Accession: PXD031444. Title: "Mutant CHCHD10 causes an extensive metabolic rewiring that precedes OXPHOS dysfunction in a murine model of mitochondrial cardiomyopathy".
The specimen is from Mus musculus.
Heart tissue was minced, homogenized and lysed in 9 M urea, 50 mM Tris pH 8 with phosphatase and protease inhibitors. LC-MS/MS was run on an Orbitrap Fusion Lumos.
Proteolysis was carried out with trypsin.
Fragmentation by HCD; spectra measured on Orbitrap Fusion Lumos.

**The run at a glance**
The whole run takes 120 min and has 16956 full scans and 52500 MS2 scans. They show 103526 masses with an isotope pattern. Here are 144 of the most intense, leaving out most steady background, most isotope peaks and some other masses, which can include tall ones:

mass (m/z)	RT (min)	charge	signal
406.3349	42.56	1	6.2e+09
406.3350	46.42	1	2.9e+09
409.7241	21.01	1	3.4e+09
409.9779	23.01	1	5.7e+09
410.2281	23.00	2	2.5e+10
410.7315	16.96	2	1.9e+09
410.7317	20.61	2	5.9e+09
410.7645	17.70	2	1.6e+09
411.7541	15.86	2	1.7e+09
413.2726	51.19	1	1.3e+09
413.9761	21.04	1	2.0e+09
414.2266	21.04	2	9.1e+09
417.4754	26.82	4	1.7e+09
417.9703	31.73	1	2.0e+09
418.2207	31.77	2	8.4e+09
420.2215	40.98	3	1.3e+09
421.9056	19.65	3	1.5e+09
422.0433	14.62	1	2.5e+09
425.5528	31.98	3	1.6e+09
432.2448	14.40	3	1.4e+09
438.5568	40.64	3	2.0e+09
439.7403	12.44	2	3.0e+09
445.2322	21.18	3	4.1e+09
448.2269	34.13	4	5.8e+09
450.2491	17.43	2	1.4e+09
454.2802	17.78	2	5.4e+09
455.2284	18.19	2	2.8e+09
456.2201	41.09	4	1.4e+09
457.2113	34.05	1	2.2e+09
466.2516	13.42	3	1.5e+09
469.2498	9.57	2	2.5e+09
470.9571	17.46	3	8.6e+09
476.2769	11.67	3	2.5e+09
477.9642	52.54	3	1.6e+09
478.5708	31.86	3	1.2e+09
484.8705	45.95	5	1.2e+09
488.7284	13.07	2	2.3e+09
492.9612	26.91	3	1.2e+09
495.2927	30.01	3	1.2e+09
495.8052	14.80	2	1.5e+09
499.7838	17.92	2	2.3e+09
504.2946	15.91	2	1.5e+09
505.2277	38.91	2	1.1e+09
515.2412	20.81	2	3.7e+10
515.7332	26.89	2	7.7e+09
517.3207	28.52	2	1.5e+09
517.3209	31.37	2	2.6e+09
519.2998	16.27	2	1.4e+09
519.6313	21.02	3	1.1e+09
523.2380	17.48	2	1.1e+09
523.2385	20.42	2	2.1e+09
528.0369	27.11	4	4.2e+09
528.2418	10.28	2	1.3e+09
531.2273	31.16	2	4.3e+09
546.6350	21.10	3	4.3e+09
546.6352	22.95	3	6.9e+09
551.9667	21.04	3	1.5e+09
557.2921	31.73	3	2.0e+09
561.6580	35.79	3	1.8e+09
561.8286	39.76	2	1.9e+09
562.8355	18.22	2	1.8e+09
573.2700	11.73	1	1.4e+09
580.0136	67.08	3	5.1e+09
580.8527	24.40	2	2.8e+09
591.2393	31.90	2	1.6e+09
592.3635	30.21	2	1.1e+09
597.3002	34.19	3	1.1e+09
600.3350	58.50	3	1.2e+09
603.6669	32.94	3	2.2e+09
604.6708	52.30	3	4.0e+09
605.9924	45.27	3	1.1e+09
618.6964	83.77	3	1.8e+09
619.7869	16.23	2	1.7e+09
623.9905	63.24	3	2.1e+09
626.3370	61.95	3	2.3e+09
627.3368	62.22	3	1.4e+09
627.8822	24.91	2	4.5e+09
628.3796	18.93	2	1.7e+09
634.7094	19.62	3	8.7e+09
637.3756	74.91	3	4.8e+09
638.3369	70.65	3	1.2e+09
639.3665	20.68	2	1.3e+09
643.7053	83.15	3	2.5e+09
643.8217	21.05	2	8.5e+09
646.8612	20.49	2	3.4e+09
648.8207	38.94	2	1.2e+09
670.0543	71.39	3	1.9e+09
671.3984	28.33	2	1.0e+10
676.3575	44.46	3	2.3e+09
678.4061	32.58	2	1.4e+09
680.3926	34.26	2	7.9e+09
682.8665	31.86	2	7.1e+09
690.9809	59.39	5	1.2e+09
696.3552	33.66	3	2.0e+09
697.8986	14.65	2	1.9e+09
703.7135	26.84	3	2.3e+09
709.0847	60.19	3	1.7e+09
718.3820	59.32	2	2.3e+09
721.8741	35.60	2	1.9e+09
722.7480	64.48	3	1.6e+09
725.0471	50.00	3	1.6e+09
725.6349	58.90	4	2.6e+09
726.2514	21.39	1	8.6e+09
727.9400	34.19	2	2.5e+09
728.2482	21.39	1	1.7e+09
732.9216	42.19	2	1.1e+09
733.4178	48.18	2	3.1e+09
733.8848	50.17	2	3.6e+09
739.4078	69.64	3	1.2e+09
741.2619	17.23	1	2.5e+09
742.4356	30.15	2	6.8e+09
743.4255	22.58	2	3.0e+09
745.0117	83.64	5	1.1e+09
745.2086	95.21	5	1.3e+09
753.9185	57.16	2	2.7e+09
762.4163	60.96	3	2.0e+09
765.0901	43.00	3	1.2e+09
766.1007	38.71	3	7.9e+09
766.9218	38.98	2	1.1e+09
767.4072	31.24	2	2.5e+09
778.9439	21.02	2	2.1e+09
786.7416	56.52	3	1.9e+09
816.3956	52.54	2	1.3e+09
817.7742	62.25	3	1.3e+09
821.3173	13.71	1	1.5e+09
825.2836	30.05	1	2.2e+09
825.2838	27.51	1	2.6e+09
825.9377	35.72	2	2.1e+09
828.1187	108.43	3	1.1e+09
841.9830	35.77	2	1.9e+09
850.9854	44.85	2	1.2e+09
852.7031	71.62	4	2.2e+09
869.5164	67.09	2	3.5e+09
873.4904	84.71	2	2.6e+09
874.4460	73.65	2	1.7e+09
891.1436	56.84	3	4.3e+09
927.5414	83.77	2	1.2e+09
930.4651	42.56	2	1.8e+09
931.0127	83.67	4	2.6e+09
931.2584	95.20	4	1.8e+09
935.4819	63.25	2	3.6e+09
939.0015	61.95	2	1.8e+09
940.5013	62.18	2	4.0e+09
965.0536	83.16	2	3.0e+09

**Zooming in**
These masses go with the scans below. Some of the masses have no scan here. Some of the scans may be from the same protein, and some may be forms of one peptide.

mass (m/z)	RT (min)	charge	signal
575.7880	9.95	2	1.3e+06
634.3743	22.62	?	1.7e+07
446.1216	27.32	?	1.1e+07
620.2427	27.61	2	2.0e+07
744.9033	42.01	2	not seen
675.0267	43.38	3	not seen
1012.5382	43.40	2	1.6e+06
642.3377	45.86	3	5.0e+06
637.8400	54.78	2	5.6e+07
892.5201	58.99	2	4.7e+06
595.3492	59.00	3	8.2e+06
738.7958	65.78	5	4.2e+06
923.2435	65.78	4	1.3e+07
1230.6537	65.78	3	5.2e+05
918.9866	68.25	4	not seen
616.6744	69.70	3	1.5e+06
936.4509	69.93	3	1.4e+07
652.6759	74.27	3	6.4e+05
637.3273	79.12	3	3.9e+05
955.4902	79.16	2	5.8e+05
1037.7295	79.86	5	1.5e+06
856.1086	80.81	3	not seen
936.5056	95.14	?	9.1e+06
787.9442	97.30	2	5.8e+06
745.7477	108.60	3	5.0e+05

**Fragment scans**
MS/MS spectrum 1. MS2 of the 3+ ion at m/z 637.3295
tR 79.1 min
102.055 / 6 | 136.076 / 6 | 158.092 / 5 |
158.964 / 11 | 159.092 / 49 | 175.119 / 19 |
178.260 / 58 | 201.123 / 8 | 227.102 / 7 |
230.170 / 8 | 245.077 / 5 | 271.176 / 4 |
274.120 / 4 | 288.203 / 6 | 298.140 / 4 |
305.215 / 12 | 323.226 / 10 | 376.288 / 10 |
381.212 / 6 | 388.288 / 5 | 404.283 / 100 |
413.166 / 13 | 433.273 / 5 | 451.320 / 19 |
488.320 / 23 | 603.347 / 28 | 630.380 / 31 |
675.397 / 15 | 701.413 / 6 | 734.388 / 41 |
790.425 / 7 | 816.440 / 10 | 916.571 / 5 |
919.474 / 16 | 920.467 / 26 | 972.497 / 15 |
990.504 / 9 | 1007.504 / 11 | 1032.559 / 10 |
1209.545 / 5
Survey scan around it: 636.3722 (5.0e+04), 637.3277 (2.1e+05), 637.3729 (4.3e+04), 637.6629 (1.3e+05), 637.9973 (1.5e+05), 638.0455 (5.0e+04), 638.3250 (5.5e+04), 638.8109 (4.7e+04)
Peak annotations: 175.119 y1 +R | 288.203 y2 +I | 488.320 y4 +TV | 603.347 y5 +D | 734.388 y6 +M | 920.467 y7 +W | 1007.504 y8 +S | 1209.545 y10 +N(+0.98)S | 404.283 b1 +(+304.21)-V | 630.380 b3 +PE | 701.413 b4 +A | 816.440 b5 +N(+0.98) | 990.504 b7 +SS | 158.092 y1-NH3 | 271.176 y2-NH3 | 972.497 b7-H2O | 376.288 a1 | 201.123 TV internal | 227.102 PE internal | 274.120 SW internal | 298.140 PEA internal | 413.166 PEAN(+0.98) internal | 102.055 imm E | 159.092 imm W | 305.215 cleaved tag
Peptide: (+304.21)-VPEAN(+0.98)SSWMDTVIR
Estimated probability: 99%

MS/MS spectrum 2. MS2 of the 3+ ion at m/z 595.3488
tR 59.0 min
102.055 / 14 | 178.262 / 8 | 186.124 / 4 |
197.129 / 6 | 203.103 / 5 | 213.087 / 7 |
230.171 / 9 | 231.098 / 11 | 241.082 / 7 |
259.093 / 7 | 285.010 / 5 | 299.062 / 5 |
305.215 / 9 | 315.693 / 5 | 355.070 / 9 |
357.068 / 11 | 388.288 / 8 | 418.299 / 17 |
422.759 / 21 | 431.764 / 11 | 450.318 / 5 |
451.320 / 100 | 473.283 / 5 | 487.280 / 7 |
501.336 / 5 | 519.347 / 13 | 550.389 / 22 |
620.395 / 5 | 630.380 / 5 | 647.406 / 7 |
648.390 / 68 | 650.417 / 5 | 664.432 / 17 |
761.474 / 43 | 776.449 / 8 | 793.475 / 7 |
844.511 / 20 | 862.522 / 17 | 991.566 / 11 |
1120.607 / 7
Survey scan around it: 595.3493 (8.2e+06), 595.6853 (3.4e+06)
Peak annotations: 451.320 y1 +K(+304.21) | 550.389 y2 +V | 664.432 y3 +N | 793.475 y4 +E | 418.299 b1 +(+304.21)-I | 519.347 b2 +T | 648.390 b3 +E | 761.474 b4 +L | 862.522 b5 +T | 991.566 b6 +E | 1120.607 b7 +E | 647.406 y3-NH3 | 776.449 y4-NH3 | 501.336 b2-H2O | 630.380 b3-H2O | 844.511 b5-H2O | 620.395 a3 | 203.103 TE-CO internal | 213.087 TE-H2O internal | 231.098 TE internal | 241.082 EE-H2O internal | 259.093 EE internal | 102.055 imm E | 305.215 cleaved tag
Peptide: (+304.21)-ITELTEENVK(+304.21)
Estimated probability: 99%

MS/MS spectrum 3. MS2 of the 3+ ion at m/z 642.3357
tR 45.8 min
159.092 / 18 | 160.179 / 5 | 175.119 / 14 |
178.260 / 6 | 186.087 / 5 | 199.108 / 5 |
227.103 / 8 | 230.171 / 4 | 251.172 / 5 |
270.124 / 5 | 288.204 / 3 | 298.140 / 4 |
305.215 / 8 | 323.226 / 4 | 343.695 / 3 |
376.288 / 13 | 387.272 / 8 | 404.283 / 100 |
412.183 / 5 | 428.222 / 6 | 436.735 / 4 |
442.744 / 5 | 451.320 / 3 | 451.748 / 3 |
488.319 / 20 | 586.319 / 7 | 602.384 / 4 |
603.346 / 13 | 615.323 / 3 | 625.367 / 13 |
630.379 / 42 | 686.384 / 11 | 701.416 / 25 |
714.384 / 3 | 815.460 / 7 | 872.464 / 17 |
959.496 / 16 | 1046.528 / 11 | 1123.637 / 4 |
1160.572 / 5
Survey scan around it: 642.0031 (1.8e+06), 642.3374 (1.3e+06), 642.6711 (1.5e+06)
Compared with scan 1, the neutral mass is about 15.02 Da heavier. Recurring here: that scan's b1, b3, b4, y1, y2, y4 and y5.
Peak annotations: 175.119 y1 +R | 288.204 y2 +I | 387.272 y3 +V | 488.319 y4 +T | 603.346 y5 +D | 404.283 b1 +(+304.21)-V | 630.379 b3 +PE | 701.416 b4 +A | 815.460 b5 +N | 586.319 y5-NH3 | 686.384 y6-CH4SO | 872.464 y7-CH4SO | 959.496 y8-CH4SO | 1046.528 y9-CH4SO | 1160.572 y10-CH4SO | 376.288 a1 | 602.384 a3 | 186.087 AN internal | 199.108 PE-CO internal | 227.103 PE internal | 298.140 PEA internal | 412.183 PEAN internal | 159.092 imm W | 305.215 cleaved tag
Peptide: (+304.21)-VPEANSSWM(+15.99)DTVIR
Estimated probability: 90%

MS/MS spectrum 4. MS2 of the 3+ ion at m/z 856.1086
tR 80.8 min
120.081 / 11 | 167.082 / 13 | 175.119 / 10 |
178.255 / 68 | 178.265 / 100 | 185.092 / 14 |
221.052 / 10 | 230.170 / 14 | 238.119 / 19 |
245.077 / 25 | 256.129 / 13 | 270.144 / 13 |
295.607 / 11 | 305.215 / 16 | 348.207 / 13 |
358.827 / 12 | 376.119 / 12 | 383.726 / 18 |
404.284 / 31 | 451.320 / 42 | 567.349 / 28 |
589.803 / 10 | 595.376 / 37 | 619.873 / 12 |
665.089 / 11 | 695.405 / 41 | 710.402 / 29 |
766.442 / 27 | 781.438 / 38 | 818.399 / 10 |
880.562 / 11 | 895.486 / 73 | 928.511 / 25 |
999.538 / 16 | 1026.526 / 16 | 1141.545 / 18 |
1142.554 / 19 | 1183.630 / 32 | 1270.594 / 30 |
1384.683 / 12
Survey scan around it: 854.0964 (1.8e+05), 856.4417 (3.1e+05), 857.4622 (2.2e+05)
Peak annotations: 451.320 y1 +K(+304.21) | 595.376 y3 +GS | 710.402 y4 +D | 781.438 y5 +A | 928.511 y6 +F | 999.538 y7 +A | 1183.630 y9 +PS | 404.284 b1 +(+304.21)-V | 567.349 b2 +Y | 695.405 b3 +Q | 766.442 b4 +A | 895.486 b5 +E | 1026.526 b6 +M | 1141.545 b7 +D | 1270.594 b8 +E | 167.082 PS-H2O internal | 185.092 PS internal | 238.119 PSA-H2O internal | 245.077 DE internal | 256.129 PSA internal | 376.119 EMD internal | 120.081 imm F | 305.215 cleaved tag | 1142.554 b7 M+1
Peptide: (+304.21)-VYQAEMDELPSAFADGSK(+304.21)
Estimated probability: 99%

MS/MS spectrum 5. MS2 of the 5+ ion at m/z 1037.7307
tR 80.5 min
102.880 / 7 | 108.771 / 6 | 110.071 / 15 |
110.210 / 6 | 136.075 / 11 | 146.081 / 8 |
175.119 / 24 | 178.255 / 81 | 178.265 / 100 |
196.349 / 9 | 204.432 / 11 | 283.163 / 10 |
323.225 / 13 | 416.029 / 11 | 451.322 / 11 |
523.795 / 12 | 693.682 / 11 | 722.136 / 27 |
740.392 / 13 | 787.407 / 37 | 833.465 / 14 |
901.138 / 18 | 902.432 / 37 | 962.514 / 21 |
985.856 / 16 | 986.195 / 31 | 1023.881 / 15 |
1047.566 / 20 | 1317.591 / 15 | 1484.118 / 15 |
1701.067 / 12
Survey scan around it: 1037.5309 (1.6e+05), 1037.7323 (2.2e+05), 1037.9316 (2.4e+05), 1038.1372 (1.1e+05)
Peak annotations: no ion series assigned
Peptide: not identified

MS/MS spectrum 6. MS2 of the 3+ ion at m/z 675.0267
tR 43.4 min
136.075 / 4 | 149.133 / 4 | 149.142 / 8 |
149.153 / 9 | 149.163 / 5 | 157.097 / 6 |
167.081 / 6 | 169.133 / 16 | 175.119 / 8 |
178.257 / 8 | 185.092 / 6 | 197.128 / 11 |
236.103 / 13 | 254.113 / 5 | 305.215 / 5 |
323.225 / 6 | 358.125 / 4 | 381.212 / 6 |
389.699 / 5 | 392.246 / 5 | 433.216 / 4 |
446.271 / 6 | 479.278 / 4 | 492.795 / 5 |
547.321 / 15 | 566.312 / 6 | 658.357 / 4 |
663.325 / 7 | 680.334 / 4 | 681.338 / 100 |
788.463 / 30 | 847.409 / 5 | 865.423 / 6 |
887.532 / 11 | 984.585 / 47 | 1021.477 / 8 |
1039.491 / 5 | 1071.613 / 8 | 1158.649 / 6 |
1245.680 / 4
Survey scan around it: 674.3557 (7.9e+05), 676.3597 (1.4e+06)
Peak annotations: 175.119 y1 +R | 446.271 y4 +SLA | 547.321 y5 +T | 788.463 y7 +LQ | 887.532 y8 +V | 984.585 y9 +P | 492.795 y9++ | 1071.613 y10 +S | 1158.649 y11 +S | 1245.680 y12 +S | 392.246 b1 +(+304.21)-S | 479.278 b2 +S | 566.312 b3 +S | 681.338 b4 +D | 865.423 b6 +PS | 1039.491 b8 +SS | 658.357 y6-NH3 | 663.325 b4-H2O | 847.409 b6-H2O | 1021.477 b8-H2O | 157.097 PS-CO internal | 167.081 PS-H2O internal | 169.133 PV-CO internal | 185.092 PS internal | 197.128 PV internal | 305.215 cleaved tag
Peptide: (+304.21)-SSSDPSSSPVLQTSLAR
Estimated probability: 99%

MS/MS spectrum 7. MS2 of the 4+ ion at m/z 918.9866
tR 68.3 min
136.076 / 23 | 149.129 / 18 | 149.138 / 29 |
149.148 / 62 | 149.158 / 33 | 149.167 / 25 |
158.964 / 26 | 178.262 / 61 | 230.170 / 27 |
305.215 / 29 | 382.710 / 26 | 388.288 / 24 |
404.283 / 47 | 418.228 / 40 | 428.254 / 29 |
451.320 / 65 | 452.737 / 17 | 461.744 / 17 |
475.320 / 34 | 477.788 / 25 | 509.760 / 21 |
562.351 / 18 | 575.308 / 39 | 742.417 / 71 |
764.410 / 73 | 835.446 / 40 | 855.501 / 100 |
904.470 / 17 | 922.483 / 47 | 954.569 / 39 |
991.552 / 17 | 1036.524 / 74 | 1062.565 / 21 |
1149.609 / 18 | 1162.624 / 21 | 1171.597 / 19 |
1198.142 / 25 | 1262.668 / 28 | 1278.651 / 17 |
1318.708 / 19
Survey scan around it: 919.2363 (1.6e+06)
Peak annotations: 451.320 y1 +K(+304.21) | 742.417 y4 +N(-17.03)GH | 855.501 y5 +I | 428.254 y5++ | 954.569 y6 +V | 477.788 y6++ | 1318.708 y9 +NSY | 1062.565 y13++ | 1162.624 y15++ +SI | 1198.142 y16++ +A | 1262.668 y17++ +E | 404.283 b1 +(+304.21)-V | 475.320 b2 +A | 562.351 b3 +S | 764.410 b5 +SD | 835.446 b6 +A | 922.483 b7 +S | 1036.524 b8 +N | 1149.609 b9 +I | 1278.651 b10 +E | 991.552 b14++ | 904.470 b7-H2O | 136.076 imm Y | 305.215 cleaved tag
Peptide: (+304.21)-VASSDASNIEASIK(+304.21)EEDNSYVIN(-17.03)GHK(+304.21)
Estimated probability: 70%

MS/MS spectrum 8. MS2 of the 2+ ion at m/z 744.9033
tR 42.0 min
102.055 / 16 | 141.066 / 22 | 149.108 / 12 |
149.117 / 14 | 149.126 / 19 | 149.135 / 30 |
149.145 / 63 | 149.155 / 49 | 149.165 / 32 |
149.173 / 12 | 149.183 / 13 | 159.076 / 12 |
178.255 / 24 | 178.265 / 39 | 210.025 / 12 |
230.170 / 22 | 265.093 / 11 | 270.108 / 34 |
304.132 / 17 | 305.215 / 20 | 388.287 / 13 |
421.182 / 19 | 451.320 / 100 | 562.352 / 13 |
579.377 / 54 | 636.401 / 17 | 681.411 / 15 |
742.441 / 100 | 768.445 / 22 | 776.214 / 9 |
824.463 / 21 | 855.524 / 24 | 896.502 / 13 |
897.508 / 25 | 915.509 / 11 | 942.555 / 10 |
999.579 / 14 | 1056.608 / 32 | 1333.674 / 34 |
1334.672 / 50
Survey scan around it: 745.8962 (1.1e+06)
Peak annotations: no ion series assigned
Peptide: unknown

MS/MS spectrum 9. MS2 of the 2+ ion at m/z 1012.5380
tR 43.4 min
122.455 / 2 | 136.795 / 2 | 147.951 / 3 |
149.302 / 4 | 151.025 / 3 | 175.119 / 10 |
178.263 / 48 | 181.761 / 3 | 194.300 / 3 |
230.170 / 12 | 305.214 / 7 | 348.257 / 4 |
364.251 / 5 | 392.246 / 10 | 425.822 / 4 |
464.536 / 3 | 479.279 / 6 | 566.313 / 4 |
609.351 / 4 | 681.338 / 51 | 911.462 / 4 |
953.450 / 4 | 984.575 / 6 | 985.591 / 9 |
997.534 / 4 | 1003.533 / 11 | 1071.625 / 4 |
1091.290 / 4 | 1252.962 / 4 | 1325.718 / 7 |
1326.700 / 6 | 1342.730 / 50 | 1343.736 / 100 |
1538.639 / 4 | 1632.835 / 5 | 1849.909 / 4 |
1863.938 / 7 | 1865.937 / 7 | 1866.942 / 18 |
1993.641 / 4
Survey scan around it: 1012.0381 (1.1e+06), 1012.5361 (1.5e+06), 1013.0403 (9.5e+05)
Peak annotations: 175.119 y1 +R | 984.575 y9 | 1071.625 y10 +S | 1342.730 y13 +PSS | 392.246 b1 +(+304.21)-S | 479.279 b2 +S | 566.313 b3 +S | 681.338 b4 +D | 1325.718 y13-NH3 | 364.251 a1 | 1003.533 precursor-NH3++ | 305.214 cleaved tag | 1343.736 y13 M+1
Peptide: (+304.21)-SSSDPSSSPVLQTSLAR with an M+1 precursor
Estimated probability: 90%

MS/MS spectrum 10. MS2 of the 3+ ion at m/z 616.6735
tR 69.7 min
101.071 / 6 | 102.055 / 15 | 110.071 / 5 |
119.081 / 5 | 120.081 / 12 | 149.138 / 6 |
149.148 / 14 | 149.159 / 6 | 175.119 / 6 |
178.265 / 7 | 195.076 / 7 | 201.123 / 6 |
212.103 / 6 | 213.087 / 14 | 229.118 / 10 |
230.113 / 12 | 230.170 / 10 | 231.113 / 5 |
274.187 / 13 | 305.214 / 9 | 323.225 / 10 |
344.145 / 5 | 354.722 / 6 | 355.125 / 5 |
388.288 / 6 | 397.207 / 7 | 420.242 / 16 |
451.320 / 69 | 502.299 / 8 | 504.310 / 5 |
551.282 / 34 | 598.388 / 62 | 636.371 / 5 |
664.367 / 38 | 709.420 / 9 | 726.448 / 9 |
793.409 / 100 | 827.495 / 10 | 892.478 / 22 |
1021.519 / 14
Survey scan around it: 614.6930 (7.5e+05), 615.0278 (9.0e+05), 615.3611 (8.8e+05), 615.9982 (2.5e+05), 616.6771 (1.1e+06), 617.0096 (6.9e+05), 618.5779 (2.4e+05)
Peak annotations: 451.320 y1 +K(+304.21) | 598.388 y2 +F | 726.448 y3 +Q | 827.495 y4 +T | 420.242 b1 +(+304.21)-D | 551.282 b2 +M | 664.367 b3 +I | 793.409 b4 +E | 892.478 b5 +V | 1021.519 b6 +E | 709.420 y3-NH3 | 636.371 a3 | 201.123 EV-CO internal | 212.103 TQ-H2O internal | 229.118 EV internal | 230.113 TQ internal | 101.071 imm Q | 102.055 imm E | 120.081 imm F | 305.214 cleaved tag
Peptide: (+304.21)-DMIEVETQFK(+304.21)
Estimated probability: 99%

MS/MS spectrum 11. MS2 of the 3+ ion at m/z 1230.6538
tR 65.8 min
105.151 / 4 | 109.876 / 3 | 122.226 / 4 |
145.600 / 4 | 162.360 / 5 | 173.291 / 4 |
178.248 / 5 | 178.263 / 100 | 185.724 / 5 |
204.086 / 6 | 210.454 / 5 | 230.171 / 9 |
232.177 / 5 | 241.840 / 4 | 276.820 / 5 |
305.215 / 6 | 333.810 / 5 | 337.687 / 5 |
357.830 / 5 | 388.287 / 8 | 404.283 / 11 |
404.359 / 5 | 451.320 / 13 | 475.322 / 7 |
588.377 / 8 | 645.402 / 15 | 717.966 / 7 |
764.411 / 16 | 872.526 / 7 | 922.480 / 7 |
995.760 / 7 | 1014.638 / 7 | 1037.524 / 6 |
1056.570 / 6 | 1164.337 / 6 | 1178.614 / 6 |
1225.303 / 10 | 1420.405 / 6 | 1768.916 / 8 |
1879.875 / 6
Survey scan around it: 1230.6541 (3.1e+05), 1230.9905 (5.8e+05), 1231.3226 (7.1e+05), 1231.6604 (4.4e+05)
Peak annotations: 451.320 y1 +K(+304.21) | 588.377 y2 +H | 645.402 y3 +G | 872.526 y5 +IN | 404.283 b1 +(+304.21)-V | 475.322 b2 +A | 764.411 b5 +SSD | 922.480 b7 +AS | 305.215 cleaved tag
Peptide: (+304.21)-VASSDASNIEASIK(+304.21)EEDNSYVINGHK(+304.21)
Estimated probability: 90%

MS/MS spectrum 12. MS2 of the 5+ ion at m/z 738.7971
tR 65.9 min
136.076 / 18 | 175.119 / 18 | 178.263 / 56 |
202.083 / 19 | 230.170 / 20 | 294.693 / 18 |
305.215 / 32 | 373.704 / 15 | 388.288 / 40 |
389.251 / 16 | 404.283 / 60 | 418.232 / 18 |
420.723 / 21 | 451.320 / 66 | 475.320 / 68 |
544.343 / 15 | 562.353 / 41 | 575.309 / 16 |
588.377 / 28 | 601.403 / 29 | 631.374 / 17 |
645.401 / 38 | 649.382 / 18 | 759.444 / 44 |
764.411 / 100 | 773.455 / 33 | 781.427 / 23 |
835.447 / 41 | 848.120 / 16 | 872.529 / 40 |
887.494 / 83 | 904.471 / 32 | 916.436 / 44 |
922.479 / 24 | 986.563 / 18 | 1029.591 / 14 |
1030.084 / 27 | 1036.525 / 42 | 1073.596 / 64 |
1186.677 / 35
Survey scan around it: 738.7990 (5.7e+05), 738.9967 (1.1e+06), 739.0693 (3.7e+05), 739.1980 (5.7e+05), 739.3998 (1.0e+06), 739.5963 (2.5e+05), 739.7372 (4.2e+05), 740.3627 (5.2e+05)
Same neutral mass as scan 11, at another charge and at about the same time. Recurring here: scan 11's b1, b2, b5, b7, y1, y2, y3 and y5.
Peak annotations: 451.320 y1 +K(+304.21) | 588.377 y2 +H | 294.693 y2++ | 645.401 y3 +G | 759.444 y4 +N | 872.529 y5 +I | 404.283 b1 +(+304.21)-V | 475.320 b2 +A | 562.353 b3 +S | 649.382 b4 +S | 764.411 b5 +D | 835.447 b6 +A | 922.479 b7 +S | 1036.525 b8 +N | 544.343 b3-H2O | 631.374 b4-H2O | 904.471 b7-H2O | 202.083 SN internal | 136.076 imm Y | 305.215 cleaved tag
Peptide: (+304.21)-VASSDASNIEASIK(+304.21)EEDNSYVINGHK(+304.21)
Estimated probability: 99%

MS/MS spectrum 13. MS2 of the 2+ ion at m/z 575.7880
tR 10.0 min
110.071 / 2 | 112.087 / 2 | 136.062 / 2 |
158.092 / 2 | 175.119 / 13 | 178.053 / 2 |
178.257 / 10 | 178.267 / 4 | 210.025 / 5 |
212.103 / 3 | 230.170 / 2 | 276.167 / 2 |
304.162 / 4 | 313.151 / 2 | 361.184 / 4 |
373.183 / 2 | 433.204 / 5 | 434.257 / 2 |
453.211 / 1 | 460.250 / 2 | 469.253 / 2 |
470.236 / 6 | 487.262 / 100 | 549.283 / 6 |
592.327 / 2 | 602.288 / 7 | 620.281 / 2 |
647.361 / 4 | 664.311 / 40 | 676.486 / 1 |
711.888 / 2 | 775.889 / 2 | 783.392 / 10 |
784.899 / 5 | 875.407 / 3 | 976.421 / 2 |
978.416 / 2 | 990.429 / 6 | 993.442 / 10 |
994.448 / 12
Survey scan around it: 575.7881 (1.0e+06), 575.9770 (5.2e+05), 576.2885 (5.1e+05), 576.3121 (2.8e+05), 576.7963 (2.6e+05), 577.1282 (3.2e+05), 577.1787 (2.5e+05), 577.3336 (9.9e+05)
Peak annotations: 175.119 y1 +R | 276.167 y2 +T | 487.262 y4 +PN | 602.288 y5 +D | 434.257 b1 +(+304.21)-E | 549.283 b2 +D | 664.311 b3 +D | 875.407 b5 +PN | 158.092 y1-NH3 | 373.183 y3-NH3 | 469.253 y4-H2O | 470.236 y4-NH3 | 212.103 PN internal | 313.151 PNT internal | 112.087 imm R-NH3
Peptide: (+304.21)-EDDPNTR
Estimated probability: 99%

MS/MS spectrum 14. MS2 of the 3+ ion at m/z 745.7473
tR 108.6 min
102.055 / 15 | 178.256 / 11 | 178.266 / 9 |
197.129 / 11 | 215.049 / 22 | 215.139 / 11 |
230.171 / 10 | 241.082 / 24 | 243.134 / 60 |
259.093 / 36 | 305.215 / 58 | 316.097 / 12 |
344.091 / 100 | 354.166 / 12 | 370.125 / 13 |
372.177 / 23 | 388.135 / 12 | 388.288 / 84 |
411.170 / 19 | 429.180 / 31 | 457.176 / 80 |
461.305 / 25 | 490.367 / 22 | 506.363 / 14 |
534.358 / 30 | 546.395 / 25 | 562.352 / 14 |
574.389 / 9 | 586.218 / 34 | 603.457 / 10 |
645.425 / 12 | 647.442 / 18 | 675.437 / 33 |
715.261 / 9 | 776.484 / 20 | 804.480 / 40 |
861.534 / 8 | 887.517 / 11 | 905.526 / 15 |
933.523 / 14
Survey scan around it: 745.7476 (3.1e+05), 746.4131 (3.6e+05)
Peak annotations: 645.425 b4 | 102.055 imm E | 305.215 cleaved tag
Peptide: (+304.21)-AGLVVEDALFETLPSDVR
Estimated probability: 60%
Could also be: (+304.21)-GVGLNSTTQSVLSRPMQR (5%)

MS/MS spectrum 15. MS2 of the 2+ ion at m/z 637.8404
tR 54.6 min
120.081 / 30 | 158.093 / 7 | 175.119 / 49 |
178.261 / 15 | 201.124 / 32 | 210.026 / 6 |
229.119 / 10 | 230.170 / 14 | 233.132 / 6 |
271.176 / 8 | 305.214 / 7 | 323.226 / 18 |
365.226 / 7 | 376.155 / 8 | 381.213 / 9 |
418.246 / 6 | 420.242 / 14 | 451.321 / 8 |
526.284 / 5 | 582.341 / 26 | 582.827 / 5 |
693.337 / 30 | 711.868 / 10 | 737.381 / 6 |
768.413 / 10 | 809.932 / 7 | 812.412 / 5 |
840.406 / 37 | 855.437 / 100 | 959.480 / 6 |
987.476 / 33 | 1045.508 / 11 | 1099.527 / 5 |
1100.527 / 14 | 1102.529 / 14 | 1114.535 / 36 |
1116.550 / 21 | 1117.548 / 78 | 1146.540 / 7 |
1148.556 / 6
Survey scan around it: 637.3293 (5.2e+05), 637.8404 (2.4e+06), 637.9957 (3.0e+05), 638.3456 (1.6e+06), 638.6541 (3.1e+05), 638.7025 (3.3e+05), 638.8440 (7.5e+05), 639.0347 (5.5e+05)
Peak annotations: 175.119 y1 +R | 582.341 y4 +FFI | 855.437 y7 +SGE | 420.242 b1 +(+304.21)-D | 693.337 b4 +SGE | 840.406 b5 +F | 987.476 b6 +F | 158.093 y1-NH3 | 271.176 y2-NH3 | 418.246 y3-NH3 | 812.412 a5 | 959.480 a6 | 120.081 imm F | 305.214 cleaved tag
Peptide: (+304.21)-DSGEFFIR
Estimated probability: 99%

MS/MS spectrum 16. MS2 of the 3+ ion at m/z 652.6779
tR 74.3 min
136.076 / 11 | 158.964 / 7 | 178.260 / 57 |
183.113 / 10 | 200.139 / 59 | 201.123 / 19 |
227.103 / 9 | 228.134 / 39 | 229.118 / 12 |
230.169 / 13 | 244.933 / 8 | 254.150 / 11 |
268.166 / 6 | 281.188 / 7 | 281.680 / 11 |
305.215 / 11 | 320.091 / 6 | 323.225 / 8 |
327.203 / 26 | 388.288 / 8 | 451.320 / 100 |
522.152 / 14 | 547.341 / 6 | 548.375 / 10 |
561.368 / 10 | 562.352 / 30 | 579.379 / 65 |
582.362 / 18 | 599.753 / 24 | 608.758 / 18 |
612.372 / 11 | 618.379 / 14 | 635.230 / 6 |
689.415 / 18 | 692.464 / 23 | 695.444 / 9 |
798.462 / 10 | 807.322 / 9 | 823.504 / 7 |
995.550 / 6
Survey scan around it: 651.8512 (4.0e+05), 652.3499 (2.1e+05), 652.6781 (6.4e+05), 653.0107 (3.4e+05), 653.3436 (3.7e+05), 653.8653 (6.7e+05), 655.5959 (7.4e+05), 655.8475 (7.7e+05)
Peak annotations: 451.320 y1 +K(+304.21) | 579.379 y2 +Q | 692.464 y3 +L | 823.504 y4 +M | 995.550 y6 +GD | 228.134 b2 +NL | 327.203 b3 +V | 612.372 b6 +TAL | 561.368 y2-H2O | 562.352 y2-NH3 | 281.680 y2-NH3++ | 200.139 a2 | 183.113 VT-H2O internal | 201.123 VT internal | 320.091 DM(+15.99)G internal | 305.215 cleaved tag
Peptide: NLVTALSDM(+15.99)GDMLQK(+304.21)
Estimated probability: 98%

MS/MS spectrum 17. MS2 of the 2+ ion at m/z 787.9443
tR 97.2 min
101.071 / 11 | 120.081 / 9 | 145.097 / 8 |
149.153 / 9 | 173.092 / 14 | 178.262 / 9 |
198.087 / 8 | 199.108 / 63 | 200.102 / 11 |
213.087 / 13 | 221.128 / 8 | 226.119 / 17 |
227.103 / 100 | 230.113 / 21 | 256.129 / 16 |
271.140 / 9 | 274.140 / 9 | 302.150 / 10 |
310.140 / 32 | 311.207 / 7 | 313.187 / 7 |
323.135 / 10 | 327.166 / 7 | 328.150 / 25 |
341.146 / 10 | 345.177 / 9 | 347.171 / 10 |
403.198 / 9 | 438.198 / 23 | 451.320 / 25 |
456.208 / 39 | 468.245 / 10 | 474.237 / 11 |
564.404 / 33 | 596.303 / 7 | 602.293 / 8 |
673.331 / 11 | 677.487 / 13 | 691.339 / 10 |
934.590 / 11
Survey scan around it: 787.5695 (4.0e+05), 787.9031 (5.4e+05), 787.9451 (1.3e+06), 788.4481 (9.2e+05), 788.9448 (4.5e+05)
Peak annotations: 451.320 y1 +K(+304.21) | 564.404 y2 +L | 677.487 y3 +I | 934.590 y5 +EQ | 101.071 imm Q
Peptide: (+42.01)-MEPAGLEQILK(+304.21)
Estimated probability: 90%

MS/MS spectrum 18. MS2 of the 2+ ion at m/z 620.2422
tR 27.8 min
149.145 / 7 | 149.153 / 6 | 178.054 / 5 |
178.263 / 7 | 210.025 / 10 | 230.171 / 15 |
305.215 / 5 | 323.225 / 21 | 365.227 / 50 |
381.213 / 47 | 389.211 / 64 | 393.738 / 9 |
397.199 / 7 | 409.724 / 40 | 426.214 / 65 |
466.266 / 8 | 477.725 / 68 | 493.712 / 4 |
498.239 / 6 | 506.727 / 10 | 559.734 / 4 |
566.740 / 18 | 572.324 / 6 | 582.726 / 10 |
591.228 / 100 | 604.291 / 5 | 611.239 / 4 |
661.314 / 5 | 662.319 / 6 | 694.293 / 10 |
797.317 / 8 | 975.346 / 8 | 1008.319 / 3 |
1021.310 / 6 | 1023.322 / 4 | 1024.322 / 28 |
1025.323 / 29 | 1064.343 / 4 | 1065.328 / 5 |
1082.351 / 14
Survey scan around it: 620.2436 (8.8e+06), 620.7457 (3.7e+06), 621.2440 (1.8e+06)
Peak annotations: no ion series assigned
Peptide: unknown

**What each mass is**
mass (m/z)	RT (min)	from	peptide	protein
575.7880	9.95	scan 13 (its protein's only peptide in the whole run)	(+304.21)-EDDPNTR	C1s1 (rests on one peptide)
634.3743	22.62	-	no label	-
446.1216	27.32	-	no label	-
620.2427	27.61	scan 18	no label	-
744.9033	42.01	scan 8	no label	-
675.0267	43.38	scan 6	(+304.21)-SSSDPSSSPVLQTSLAR	Ipo4
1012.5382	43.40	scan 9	(+304.21)-SSSDPSSSPVLQTSLAR with an M+1 precursor	Ipo4
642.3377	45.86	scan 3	(+304.21)-VPEANSSWM(+15.99)DTVIR	Dlat
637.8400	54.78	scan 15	(+304.21)-DSGEFFIR	Col15a1
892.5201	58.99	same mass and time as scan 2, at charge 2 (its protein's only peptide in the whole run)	(+304.21)-ITELTEENVK(+304.21)	Polr2c (rests on one peptide)
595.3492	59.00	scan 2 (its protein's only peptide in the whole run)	(+304.21)-ITELTEENVK(+304.21)	Polr2c (rests on one peptide)
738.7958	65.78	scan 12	(+304.21)-VASSDASNIEASIK(+304.21)EEDNSYVINGHK(+304.21)	Acad12
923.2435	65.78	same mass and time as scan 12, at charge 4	(+304.21)-VASSDASNIEASIK(+304.21)EEDNSYVINGHK(+304.21)	Acad12
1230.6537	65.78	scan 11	(+304.21)-VASSDASNIEASIK(+304.21)EEDNSYVINGHK(+304.21)	Acad12
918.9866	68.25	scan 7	(+304.21)-VASSDASNIEASIK(+304.21)EEDNSYVIN(-17.03)GHK(+304.21) (uncertain)	Acad12, if the peptide is right
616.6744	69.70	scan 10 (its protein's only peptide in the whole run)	(+304.21)-DMIEVETQFK(+304.21)	Erap1 (rests on one peptide)
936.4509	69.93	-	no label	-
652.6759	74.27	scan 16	NLVTALSDM(+15.99)GDMLQK(+304.21)	Col15a1
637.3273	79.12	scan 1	(+304.21)-VPEAN(+0.98)SSWMDTVIR	Dlat
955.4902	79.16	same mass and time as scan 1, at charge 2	(+304.21)-VPEAN(+0.98)SSWMDTVIR	Dlat
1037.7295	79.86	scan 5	no label	-
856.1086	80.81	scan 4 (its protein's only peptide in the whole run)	(+304.21)-VYQAEMDELPSAFADGSK(+304.21)	Rgma (rests on one peptide)
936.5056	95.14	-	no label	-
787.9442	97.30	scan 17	(+42.01)-MEPAGLEQILK(+304.21)	Ipo4
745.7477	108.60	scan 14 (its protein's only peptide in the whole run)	(+304.21)-AGLVVEDALFETLPSDVR (uncertain)	Lrrc8c, if the peptide is right (rests on one peptide)

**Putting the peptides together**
- Scans 6, 9 and 17: 2 peptides of Importin-4 (Ipo4, Q8VI75). These scans cover residues 1-11 and 736-752 of its 1082 residues.
- Scans 15 and 16: 2 peptides of Collagen alpha-1(XV) chain (Col15a1, O35206). These scans cover residues 1112-1126 and 1140-1147 of its 1367 residues.